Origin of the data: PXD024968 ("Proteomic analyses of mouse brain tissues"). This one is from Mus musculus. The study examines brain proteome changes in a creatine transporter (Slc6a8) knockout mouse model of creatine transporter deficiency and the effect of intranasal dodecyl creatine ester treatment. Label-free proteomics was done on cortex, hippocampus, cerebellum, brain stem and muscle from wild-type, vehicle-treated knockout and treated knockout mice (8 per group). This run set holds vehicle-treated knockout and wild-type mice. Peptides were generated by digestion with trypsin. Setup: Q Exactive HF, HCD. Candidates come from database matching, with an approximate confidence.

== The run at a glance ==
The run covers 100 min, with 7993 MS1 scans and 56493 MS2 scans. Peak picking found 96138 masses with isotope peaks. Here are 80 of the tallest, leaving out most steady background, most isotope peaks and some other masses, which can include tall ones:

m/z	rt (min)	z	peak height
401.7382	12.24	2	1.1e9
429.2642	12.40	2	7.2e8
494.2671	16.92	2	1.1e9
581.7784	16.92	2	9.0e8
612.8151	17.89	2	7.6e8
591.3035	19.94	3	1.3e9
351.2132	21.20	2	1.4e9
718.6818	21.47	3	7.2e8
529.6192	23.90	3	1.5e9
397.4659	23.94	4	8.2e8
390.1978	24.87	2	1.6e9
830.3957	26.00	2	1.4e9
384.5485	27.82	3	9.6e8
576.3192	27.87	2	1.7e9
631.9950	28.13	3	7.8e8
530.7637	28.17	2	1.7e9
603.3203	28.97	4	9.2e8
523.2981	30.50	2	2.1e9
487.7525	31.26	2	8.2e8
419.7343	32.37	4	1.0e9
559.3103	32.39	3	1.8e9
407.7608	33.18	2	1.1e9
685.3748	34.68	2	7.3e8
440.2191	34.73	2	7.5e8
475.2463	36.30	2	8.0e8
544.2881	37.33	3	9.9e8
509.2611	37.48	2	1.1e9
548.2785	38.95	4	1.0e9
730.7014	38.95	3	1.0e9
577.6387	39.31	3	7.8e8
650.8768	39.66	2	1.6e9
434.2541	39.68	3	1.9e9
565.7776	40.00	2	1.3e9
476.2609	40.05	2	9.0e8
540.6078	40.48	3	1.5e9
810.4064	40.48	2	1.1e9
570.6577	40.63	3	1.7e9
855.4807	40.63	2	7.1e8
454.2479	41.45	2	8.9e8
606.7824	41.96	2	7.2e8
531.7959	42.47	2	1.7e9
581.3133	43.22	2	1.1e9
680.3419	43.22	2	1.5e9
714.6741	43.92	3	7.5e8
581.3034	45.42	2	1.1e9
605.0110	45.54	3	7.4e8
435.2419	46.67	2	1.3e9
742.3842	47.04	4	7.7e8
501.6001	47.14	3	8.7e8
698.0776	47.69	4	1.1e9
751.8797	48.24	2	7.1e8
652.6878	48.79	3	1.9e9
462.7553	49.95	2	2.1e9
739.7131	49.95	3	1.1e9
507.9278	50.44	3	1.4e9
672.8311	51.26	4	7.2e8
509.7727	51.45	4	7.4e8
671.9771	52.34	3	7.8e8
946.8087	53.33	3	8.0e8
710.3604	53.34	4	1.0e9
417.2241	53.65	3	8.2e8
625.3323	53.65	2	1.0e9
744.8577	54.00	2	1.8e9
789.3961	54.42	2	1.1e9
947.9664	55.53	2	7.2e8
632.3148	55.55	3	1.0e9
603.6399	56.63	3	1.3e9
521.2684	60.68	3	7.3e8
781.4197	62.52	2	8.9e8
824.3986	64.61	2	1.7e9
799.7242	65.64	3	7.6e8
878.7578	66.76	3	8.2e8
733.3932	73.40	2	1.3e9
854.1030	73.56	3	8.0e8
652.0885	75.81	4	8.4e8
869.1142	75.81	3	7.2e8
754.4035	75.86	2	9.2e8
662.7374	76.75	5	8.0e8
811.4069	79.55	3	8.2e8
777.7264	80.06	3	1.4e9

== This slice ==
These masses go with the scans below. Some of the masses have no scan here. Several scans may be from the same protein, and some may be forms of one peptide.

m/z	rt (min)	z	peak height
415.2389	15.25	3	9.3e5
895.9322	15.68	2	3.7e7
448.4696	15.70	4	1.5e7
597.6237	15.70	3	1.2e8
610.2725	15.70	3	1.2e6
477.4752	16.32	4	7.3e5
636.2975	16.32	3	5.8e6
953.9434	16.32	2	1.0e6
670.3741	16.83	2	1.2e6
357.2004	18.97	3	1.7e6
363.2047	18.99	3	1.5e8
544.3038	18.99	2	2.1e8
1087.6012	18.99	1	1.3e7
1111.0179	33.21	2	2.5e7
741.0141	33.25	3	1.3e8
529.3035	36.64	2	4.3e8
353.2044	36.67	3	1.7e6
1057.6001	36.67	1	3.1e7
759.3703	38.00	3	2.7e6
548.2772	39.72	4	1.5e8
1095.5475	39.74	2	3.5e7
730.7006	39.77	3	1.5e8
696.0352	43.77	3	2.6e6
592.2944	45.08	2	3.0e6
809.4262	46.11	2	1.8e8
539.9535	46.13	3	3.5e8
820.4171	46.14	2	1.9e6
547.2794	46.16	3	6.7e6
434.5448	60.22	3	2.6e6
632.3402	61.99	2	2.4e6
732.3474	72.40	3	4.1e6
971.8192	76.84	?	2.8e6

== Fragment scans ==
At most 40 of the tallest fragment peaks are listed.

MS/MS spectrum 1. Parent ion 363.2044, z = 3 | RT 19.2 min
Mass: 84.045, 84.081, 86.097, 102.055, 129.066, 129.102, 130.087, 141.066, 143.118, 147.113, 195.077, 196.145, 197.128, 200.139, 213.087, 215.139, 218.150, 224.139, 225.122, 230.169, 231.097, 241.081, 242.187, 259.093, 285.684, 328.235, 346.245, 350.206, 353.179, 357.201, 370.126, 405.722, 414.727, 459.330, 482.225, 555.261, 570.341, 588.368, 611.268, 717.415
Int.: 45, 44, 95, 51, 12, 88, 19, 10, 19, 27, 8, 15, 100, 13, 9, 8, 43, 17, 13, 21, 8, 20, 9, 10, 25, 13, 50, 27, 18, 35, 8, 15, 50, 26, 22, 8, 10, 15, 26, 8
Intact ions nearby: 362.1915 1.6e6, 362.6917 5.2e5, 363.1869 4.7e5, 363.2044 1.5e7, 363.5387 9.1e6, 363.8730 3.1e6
Top candidate: QLEEEIKAK
Est. probability: 99%
Competing matches: none in contention
Annotation:
147.113  y1
218.150  y2
346.245  y3
459.330  y4
230.169  y4(2+)
588.368  y5
717.415  y6
129.102  y1-H2O
130.087  y1-NH3
200.139  y2-H2O
328.235  y3-H2O
285.684  y5-H2O(2+)
350.206  y6-H2O(2+)
414.727  y7-H2O(2+)
224.139  b2-H2O
225.122  b2-NH3
353.179  b3-H2O
482.225  b4-H2O
611.268  b5-H2O
357.201  prec-H2O(3+)
231.097  int. EE-CO
241.081  int. EE-H2O
242.187  int. IK
259.093  int. EE
84.045  imm E-H2O
84.081  imm K-NH3
86.097  imm L/I
102.055  imm E

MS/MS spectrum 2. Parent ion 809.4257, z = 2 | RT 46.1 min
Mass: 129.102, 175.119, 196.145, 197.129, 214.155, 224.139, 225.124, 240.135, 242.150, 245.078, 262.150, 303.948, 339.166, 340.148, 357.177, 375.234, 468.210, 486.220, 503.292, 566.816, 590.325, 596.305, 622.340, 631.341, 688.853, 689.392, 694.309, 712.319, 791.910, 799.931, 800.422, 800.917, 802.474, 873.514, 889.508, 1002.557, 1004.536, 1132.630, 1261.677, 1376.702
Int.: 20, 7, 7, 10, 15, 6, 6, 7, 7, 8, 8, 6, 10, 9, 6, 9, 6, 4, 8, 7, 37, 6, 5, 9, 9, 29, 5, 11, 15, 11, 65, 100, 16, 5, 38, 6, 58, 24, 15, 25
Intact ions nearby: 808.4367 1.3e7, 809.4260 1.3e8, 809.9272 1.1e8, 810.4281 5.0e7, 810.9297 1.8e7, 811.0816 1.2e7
Top candidate: QLDEKDSLVSQLSR
Est. probability: 99%
Competing matches: none in contention
Annotation:
175.119  y1
262.150  y2
375.234  y3
503.292  y4
590.325  y5
689.392  y6
802.474  y7
889.508  y8
1004.536  y9
1132.630  y10
566.816  y10(2+)
1261.677  y11
631.341  y11(2+)
1376.702  y12
688.853  y12(2+)
242.150  b2
357.177  b3
486.220  b4
622.340  y11-H2O(2+)
224.139  b2-H2O
225.124  b2-NH3
339.166  b3-H2O
340.148  b3-NH3
468.210  b4-H2O
596.305  b5-H2O
712.319  b6-NH3
214.155  a2
800.422  prec-H2O(2+)
800.917  prec-NH3(2+)
245.078  int. DE

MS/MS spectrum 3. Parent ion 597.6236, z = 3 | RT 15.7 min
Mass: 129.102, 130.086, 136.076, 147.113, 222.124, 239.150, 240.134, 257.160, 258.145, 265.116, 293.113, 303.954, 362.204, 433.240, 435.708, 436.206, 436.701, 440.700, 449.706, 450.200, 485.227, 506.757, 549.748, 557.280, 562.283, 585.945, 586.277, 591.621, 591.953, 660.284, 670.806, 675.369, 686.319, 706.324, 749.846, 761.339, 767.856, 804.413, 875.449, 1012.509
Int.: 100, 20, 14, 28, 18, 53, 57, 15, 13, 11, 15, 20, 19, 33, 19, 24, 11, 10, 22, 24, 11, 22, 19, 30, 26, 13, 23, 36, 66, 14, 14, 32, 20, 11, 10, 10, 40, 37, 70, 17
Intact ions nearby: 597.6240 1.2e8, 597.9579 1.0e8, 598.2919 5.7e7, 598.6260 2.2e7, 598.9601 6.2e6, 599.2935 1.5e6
Top candidate: QKYEETHAELEASQK
Est. probability: 99%
Competing matches: none in contention
Annotation:
147.113  y1
362.204  y3
433.240  y4
562.283  y5
675.369  y6
804.413  y7
875.449  y8
1012.509  y9
506.757  y9(2+)
557.280  y10(2+)
686.319  y12(2+)
767.856  y13(2+)
257.160  b2
129.102  y1-H2O
130.086  y1-NH3
258.145  y2-NH3
239.150  b2-H2O
240.134  b2-NH3
761.339  b6-H2O
449.706  b7-H2O(2+)
450.200  b7-NH3(2+)
485.227  b8-H2O(2+)
549.748  b9-H2O(2+)
670.806  b11-H2O(2+)
706.324  b12-H2O(2+)
749.846  b13-H2O(2+)
591.621  prec-H2O(3+)
591.953  prec-NH3(3+)
265.116  int. YE-CO
293.113  int. YE
136.076  imm Y

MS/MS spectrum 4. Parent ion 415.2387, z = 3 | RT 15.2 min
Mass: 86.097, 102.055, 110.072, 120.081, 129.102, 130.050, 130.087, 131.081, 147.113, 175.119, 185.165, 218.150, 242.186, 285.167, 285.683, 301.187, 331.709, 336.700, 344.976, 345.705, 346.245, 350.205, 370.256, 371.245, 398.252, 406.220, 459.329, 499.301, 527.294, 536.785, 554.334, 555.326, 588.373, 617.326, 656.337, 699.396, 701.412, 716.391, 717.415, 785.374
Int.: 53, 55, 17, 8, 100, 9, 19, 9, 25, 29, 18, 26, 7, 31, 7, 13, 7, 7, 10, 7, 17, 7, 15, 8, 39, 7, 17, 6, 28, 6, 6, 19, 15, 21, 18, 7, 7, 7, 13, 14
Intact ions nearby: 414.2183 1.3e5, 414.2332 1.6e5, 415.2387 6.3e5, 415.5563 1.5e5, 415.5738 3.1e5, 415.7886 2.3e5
Relative to scan 1, this peptide measures about 156.10 Da heavier. The peaks in common include that scan's y1, y2, y3, y4, y5 and y6.
Top candidate: RQLEEEIKAK
Est. probability: 99%
Competing matches: none in contention
Annotation:
147.113  y1
218.150  y2
346.245  y3
459.329  y4
588.373  y5
717.415  y6
285.167  b2
398.252  b3
527.294  b4
656.337  b5
785.374  b6
129.102  y1-H2O
130.087  y1-NH3
285.683  y5-H2O(2+)
350.205  y6-H2O(2+)
370.256  a3
499.301  a4
242.186  int. IK
86.097  imm L/I
102.055  imm E

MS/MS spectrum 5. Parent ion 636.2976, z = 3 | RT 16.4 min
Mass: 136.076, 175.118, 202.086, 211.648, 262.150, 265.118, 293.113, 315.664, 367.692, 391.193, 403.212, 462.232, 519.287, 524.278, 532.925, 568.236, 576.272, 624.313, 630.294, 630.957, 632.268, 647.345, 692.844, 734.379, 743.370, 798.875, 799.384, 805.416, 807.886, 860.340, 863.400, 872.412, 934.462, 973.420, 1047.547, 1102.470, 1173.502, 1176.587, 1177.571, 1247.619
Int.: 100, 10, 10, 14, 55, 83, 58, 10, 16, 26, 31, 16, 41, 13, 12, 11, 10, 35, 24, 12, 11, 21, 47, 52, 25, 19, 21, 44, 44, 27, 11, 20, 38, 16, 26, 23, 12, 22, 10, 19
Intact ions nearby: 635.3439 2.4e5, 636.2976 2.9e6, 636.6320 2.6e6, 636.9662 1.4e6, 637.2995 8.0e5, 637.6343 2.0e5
Top candidate: YEETHAELEASQKESR
Est. probability: 99%
Competing matches: none in contention
Annotation:
175.118  y1
262.150  y2
391.193  y3
519.287  y4
647.345  y5
734.379  y6
367.692  y6(2+)
805.416  y7
403.212  y7(2+)
934.462  y8
1047.547  y9
524.278  y9(2+)
1176.587  y10
1247.619  y11
624.313  y11(2+)
692.844  y12(2+)
743.370  y13(2+)
807.886  y14(2+)
872.412  y15(2+)
293.113  b2
860.340  b7
973.420  b8
1102.470  b9
1173.502  b10
315.664  y5-NH3(2+)
798.875  y14-H2O(2+)
863.400  y15-H2O(2+)
265.118  a2
630.294  prec-H2O(3+)
136.076  imm Y
799.384  y14-H2O(2+) isotope

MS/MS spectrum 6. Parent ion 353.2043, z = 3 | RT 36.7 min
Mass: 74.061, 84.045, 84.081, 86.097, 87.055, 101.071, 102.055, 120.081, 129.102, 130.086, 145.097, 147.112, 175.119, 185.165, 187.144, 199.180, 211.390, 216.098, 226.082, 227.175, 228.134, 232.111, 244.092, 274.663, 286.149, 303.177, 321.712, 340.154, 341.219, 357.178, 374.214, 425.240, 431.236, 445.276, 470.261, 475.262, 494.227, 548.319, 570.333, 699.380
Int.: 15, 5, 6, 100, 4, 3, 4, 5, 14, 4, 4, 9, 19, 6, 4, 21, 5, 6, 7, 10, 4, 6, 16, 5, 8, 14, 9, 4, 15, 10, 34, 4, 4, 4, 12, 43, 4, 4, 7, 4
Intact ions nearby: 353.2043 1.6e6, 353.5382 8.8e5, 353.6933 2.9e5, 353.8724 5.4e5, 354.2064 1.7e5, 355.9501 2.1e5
Top candidate: LINELTAQR
Est. probability: 99%
Competing matches: none in contention
Annotation:
175.119  y1
303.177  y2
374.214  y3
475.262  y4
227.175  b2
341.219  b3
470.261  b4
286.149  y2-NH3
570.333  y5-H2O
699.380  y6-H2O
199.180  a2
216.098  int. NE-CO
226.082  int. NE-H2O
228.134  int. IN
244.092  int. NE
357.178  int. INE
74.061  imm T
84.045  imm E-H2O
86.097  imm L/I
87.055  imm N
101.071  imm Q
102.055  imm E

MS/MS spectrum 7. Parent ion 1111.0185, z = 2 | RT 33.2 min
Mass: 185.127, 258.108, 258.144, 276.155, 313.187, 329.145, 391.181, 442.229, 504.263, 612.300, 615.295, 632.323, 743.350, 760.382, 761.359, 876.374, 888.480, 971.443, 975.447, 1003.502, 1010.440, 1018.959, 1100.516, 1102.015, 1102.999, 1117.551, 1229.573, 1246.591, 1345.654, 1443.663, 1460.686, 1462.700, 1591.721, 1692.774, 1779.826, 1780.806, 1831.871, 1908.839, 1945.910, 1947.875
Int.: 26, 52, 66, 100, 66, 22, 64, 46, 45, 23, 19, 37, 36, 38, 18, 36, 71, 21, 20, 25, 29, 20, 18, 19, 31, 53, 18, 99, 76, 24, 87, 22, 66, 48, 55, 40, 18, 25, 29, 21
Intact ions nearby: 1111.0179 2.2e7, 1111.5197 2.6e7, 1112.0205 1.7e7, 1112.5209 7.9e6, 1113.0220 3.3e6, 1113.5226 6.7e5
Top candidate: LAQESTMDVENDKQQLDEK
Est. probability: 99%
Competing matches: none in contention
Annotation:
276.155  y2
391.181  y3
504.263  y4
632.323  y5
760.382  y6
888.480  y7
1003.502  y8
1117.551  y9
1246.591  y10
1345.654  y11
1460.686  y12
1591.721  y13
1692.774  y14
1779.826  y15
1908.839  y16
1018.959  y17(2+)
185.127  b2
313.187  b3
442.229  b4
761.359  b7
876.374  b8
975.447  b9
1945.910  b17
258.144  y2-H2O
615.295  y5-NH3
1100.516  y9-NH3
1229.573  y10-NH3
1010.440  y17-NH3(2+)
612.300  b6-H2O
743.350  b7-H2O
1443.663  b13-H2O
1102.015  prec-H2O(2+)
258.108  int. QE
329.145  int. AQE

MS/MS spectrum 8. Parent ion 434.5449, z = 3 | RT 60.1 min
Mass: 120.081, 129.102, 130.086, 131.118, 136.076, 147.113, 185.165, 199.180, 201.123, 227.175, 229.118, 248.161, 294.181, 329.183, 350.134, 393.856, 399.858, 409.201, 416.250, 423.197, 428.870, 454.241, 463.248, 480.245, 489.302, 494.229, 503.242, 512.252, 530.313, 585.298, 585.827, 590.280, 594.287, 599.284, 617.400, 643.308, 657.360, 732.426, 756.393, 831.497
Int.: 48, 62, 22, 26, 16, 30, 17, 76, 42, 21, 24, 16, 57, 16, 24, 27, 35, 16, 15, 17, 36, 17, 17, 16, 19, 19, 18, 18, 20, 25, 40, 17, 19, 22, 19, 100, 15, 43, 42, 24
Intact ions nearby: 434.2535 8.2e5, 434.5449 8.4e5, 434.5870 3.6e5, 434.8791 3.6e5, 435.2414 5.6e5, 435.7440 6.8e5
Top candidate: NFDKILAEWK + a calcium ion in place of two protons (+37.947 Da) (site open)
Est. probability: 35%
Competing matches: none in contention
Annotation:
147.113  y1
463.248  y7(2+)
594.287  y9(2+)
129.102  y1-H2O
130.086  y1-NH3
454.241  y7-H2O(2+)
512.252  y8-NH3(2+)
585.298  y9-H2O(2+)
428.870  prec-NH3(3+)
120.081  imm F

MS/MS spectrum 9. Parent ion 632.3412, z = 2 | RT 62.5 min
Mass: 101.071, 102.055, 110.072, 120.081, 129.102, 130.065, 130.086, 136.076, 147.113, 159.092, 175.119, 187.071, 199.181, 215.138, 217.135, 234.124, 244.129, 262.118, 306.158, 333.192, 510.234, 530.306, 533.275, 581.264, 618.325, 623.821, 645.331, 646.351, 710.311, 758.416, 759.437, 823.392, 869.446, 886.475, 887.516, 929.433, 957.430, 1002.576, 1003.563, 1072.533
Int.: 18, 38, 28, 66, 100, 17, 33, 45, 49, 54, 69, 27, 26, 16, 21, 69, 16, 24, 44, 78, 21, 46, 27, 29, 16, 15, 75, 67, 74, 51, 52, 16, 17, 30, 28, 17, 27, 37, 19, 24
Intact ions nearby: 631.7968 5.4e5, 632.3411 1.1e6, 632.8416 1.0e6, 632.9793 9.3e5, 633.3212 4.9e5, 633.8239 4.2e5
Top candidate: NFDKILAEWK
Est. probability: 99%
Competing matches: none in contention
Annotation:
147.113  y1
333.192  y2
533.275  y4
646.351  y5
759.437  y6
1002.576  y8
262.118  b2
618.325  b5
129.102  y1-H2O
130.086  y1-NH3
234.124  a2
623.821  prec-NH3(2+)
102.055  imm E
120.081  imm F
159.092  imm W
Looks chimeric with: HADSVAELGEQIDNLQR (3+), giving y1 175.119, b5 510.234, y4 530.306, b6 581.264, y5 645.331, b7 710.311, y6 758.416, b8 823.392, y7 886.475, y9 1072.533

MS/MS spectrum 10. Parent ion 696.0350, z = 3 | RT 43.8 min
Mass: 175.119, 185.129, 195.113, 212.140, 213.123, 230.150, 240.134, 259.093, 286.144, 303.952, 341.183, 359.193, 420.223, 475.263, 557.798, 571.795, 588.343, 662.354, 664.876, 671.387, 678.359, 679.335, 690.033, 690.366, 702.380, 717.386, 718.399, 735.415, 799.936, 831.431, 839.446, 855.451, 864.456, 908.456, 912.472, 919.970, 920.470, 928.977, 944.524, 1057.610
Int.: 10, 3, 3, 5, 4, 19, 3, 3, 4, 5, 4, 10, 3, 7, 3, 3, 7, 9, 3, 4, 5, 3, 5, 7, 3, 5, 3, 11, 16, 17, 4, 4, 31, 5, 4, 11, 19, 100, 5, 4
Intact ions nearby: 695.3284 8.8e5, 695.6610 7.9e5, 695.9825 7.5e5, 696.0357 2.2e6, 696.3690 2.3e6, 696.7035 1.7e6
Top candidate: TKEEEQQRLINELTAQR
Est. probability: 99%
Competing matches: none in contention
Annotation:
175.119  y1
475.263  y4
588.343  y5
717.386  y6
831.431  y7
944.524  y8
1057.610  y9
671.387  y11(2+)
735.415  y12(2+)
799.936  y13(2+)
864.456  y14(2+)
928.977  y15(2+)
662.354  y16(3+)
230.150  b2
359.193  b3
571.795  b9(2+)
855.451  y14-H2O(2+)
919.970  y15-H2O(2+)
920.470  y15-NH3(2+)
212.140  b2-H2O
213.123  b2-NH3
341.183  b3-H2O
690.033  prec-H2O(3+)
690.366  prec-NH3(3+)
259.093  int. EE

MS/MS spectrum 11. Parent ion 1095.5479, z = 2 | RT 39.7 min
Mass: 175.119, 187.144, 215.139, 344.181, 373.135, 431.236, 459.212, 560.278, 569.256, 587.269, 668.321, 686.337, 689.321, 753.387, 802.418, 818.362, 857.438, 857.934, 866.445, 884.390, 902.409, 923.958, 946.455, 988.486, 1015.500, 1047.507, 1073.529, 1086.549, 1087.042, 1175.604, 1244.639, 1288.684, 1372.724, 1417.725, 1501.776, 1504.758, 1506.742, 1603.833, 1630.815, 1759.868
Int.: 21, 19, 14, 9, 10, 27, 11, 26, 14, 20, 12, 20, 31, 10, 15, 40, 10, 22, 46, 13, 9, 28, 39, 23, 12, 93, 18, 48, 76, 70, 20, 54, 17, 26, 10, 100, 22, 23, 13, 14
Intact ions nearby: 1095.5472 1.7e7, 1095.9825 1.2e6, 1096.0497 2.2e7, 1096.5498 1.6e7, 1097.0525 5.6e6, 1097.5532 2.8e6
Top candidate: TLEDQVSELKTKEEEQQR
Est. probability: 99%
Competing matches: none in contention
Annotation:
175.119  y1
431.236  y3
560.278  y4
689.321  y5
818.362  y6
946.455  y7
1047.507  y8
1175.604  y9
1288.684  y10
1417.725  y11
1504.758  y12
1603.833  y13
802.418  y13(2+)
866.445  y14(2+)
923.958  y15(2+)
988.486  y16(2+)
215.139  b2
344.181  b3
459.212  b4
587.269  b5
686.337  b6
902.409  b8
1015.500  b9
1244.639  b11
1372.724  b12
1501.776  b13
1630.815  b14
1759.868  b15
857.438  y14-H2O(2+)
857.934  y14-NH3(2+)
569.256  b5-H2O
668.321  b6-H2O
884.390  b8-H2O
187.144  a2
1086.549  prec-H2O(2+)
1087.042  prec-NH3(2+)
373.135  int. EDQ

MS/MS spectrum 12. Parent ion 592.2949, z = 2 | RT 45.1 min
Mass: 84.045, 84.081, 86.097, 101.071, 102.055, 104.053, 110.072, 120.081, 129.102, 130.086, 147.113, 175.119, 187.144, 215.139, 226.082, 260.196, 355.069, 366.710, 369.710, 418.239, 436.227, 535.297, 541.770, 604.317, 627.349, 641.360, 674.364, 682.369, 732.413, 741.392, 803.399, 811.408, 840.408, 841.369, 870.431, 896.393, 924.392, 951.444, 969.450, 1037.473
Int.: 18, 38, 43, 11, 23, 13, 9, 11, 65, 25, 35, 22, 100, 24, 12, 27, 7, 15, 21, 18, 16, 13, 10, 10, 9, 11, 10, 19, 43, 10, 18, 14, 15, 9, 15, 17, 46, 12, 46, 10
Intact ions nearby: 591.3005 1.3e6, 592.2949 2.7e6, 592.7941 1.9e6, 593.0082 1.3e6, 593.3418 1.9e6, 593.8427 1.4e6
Top candidate: TLEDQVSELK and a sodium ion in place of a proton (+21.982 Da), position not fixed by the fragments
Est. probability: 90%
Competing matches: none in contention
Annotation:
147.113  y1
260.196  y2
840.408  y7
969.450  y8
541.770  y9(2+)
215.139  b2
924.392  b8
1037.473  b9
129.102  y1-H2O
130.086  y1-NH3
951.444  y8-H2O
187.144  a2
896.393  a8
84.045  imm E-H2O
84.081  imm K-NH3
86.097  imm L/I
101.071  imm Q
102.055  imm E

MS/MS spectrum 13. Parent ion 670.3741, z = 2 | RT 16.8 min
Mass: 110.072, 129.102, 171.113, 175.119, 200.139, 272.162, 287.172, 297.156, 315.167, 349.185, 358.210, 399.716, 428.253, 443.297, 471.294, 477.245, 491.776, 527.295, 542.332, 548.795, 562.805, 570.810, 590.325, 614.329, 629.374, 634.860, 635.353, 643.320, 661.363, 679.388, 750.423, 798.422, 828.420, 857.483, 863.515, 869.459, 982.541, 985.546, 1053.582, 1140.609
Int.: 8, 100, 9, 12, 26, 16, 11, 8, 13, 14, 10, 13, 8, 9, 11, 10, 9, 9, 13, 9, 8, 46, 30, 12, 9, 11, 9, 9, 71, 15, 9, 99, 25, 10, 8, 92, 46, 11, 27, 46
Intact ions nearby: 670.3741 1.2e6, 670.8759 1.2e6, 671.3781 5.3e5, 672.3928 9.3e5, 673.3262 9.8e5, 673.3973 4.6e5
Top candidate: AKSALAHALQSSR
Est. probability: 99%
Competing matches: none in contention
Annotation:
175.119  y1
349.185  y3
477.245  y4
590.325  y5
661.363  y6
798.422  y7
399.716  y7(2+)
869.459  y8
982.541  y9
491.776  y9(2+)
1053.582  y10
527.295  y10(2+)
1140.609  y11
570.810  y11(2+)
634.860  y12(2+)
200.139  b2
287.172  b3
358.210  b4
471.294  b5
542.332  b6
679.388  b7
750.423  b8
863.515  b9
443.297  a5
272.162  int. SAL
110.072  imm H

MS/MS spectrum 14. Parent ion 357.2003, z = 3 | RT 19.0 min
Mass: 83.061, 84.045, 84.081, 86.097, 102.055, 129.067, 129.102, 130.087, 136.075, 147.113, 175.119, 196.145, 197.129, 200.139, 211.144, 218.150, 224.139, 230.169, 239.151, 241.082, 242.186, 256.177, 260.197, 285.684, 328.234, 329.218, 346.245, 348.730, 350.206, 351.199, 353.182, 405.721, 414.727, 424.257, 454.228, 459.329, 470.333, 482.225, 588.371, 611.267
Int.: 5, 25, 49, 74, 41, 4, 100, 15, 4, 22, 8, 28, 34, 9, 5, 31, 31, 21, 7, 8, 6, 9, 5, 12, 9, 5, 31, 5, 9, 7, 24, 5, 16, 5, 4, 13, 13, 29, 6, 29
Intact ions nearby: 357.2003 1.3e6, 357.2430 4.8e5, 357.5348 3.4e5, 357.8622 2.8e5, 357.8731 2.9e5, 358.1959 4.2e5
Against scan 1, this peptide measures about 18.01 Da lighter. The peaks in common include scan 1's y1, y2, y3, y4, y4(2+) and y5.
Top candidate: QLEE[Dehydrated]EIKAK
Est. probability: 50%
Competing matches: QLEEE[Dehydrated]IKAK, 30%; QLE[Dehydrated]EEIKAK, 5%
Annotation, taking the likeliest candidate:
147.113  y1
218.150  y2
346.245  y3
459.329  y4
230.169  y4(2+)
588.371  y5
350.206  y6(2+)
414.727  y7(2+)
482.225  b4
611.267  b5
129.102  y1-H2O
130.087  y1-NH3
200.139  y2-H2O
328.234  y3-H2O
329.218  y3-NH3
285.684  y5-H2O(2+)
405.721  y7-H2O(2+)
224.139  b2-H2O
353.182  b3-H2O
454.228  a4
351.199  prec-H2O(3+)
241.082  int. EE[Dehydrated]
242.186  int. IK
84.045  imm E-H2O
84.081  imm K-NH3
86.097  imm L/I
102.055  imm E

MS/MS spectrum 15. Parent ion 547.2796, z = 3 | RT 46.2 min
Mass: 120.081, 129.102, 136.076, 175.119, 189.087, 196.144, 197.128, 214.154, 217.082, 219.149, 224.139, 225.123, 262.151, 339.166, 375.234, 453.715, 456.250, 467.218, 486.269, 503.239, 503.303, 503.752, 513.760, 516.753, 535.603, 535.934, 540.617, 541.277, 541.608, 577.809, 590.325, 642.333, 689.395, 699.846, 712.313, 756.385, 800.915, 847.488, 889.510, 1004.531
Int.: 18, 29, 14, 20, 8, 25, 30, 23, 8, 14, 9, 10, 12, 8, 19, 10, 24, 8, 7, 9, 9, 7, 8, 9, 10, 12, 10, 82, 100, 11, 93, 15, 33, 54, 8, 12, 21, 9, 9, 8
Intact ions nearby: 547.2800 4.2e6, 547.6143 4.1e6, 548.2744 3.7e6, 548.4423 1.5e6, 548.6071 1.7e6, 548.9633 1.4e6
Compared with scan 2, this peptide measures about 21.98 Da heavier. Recurring here: that scan's y1, y2, y3, y5, y6 and y8. Moved by the same mass, divided by the ion's charge: that scan's y10(2+) to 577.809, y11(2+) to 642.333, y12(2+) to 699.846.
Top candidate: QLDEKDSLVSQLSR + a sodium ion in place of a proton (+21.982 Da) (site open)
Est. probability: 90%
Competing matches: none in contention
Annotation:
175.119  y1
262.151  y2
375.234  y3
590.325  y5
689.395  y6
889.510  y8
513.760  y9(2+)
577.809  y10(2+)
642.333  y11(2+)
699.846  y12(2+)
756.385  y13(2+)
486.269  y4-NH3
224.139  b2-H2O
225.123  b2-NH3
339.166  b3-H2O
467.218  b8-H2O(2+)
516.753  b9-H2O(2+)
214.154  a2
541.277  prec-H2O(3+)
541.608  prec-NH3(3+)

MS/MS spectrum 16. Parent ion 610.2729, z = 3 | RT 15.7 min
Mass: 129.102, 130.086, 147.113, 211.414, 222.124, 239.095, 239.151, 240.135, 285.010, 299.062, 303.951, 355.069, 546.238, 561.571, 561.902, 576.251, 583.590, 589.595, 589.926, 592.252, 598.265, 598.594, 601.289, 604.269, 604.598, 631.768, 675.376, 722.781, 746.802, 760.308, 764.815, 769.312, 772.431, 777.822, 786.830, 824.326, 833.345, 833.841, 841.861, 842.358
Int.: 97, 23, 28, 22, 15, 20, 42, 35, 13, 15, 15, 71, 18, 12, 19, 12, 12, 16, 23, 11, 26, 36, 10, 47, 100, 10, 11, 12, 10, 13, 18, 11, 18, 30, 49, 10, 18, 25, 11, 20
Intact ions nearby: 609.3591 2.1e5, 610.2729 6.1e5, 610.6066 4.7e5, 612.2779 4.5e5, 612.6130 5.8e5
Top candidate: QKYEETHAELEASQK, carrying a calcium ion in place of two protons (+37.947 Da) at an undetermined site
Est. probability: 40%
Competing matches: none in contention
Annotation:
147.113  y1
675.376  y6
842.358  y7
576.251  y10(2+)
786.830  y13(2+)
777.822  b13(2+)
841.861  b14(2+)
129.102  y1-H2O
130.086  y1-NH3
631.768  y11-H2O(2+)
239.151  b2-H2O
240.135  b2-NH3
769.312  b13-NH3(2+)
833.345  b14-NH3(2+)
604.269  prec-H2O(3+)
604.598  prec-NH3(3+)
833.841  b14-NH3(2+) isotope

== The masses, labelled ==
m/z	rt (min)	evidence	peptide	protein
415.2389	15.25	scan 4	RQLEEEIKAK	Myh1
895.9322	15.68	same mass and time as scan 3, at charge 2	QKYEETHAELEASQK	Myh1 (or a close relative)
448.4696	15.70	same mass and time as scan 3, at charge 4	QKYEETHAELEASQK	Myh1 (or a close relative)
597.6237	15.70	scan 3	QKYEETHAELEASQK	Myh1 (or a close relative)
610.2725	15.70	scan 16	QKYEETHAELEASQK with a calcium ion in place of two protons (+37.947 Da); the site is not settled (only a guess)	Myh1 (or a close relative), if the peptide is right
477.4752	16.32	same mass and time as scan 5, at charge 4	YEETHAELEASQKESR	Myh1
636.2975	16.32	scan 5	YEETHAELEASQKESR	Myh1
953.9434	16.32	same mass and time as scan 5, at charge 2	YEETHAELEASQKESR	Myh1
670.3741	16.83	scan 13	AKSALAHALQSSR	Myh1
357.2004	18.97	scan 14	QLEE[Dehydrated]EIKAK (site uncertain)	Myh1
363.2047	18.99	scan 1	QLEEEIKAK	Myh1
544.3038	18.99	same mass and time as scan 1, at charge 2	QLEEEIKAK	Myh1
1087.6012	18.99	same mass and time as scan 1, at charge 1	QLEEEIKAK	Myh1
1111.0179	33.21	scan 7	LAQESTMDVENDKQQLDEK	Myh1
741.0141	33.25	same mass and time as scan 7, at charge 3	LAQESTMDVENDKQQLDEK	Myh1
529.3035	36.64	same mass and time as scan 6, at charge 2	LINELTAQR	Myh1 (or a close relative)
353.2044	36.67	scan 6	LINELTAQR	Myh1 (or a close relative)
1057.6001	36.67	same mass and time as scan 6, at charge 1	LINELTAQR	Myh1 (or a close relative)
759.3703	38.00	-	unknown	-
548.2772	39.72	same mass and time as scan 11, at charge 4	TLEDQVSELKTKEEEQQR	Myh1
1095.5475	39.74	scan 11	TLEDQVSELKTKEEEQQR	Myh1
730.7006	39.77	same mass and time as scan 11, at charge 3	TLEDQVSELKTKEEEQQR	Myh1
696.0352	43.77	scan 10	TKEEEQQRLINELTAQR	Myh1
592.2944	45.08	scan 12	TLEDQVSELK with a sodium ion in place of a proton (+21.982 Da); the site is not settled	Myh1 (or a close relative)
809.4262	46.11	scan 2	QLDEKDSLVSQLSR	Myh1
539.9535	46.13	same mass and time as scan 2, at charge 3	QLDEKDSLVSQLSR	Myh1
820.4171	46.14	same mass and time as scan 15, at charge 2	QLDEKDSLVSQLSR with a sodium ion in place of a proton (+21.982 Da) (unlocalised)	Myh1
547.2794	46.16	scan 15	QLDEKDSLVSQLSR with a sodium ion in place of a proton (+21.982 Da) (unlocalised)	Myh1
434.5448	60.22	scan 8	NFDKILAEWK, carrying a calcium ion in place of two protons (+37.947 Da) at an undetermined site (only a guess)	Myh1 (or a close relative), if the peptide is right
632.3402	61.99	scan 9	NFDKILAEWK	Myh1 (or a close relative)
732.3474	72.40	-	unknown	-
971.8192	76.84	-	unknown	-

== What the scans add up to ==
- Scans 1, 2, 3, 4, 5, 6, 7, 9, 10, 11, 12, 13, 14 and 15: 12 peptides of Myosin-1 (Myh1, Q5SX40). These scans cover residues 1068-1086, 1258-1284, 1297-1310, 1324-1344 and 1455-1482 of its 1942 residues. 4 of the peptides could also come from a close relative. Scans 8 and 16 may belong here too.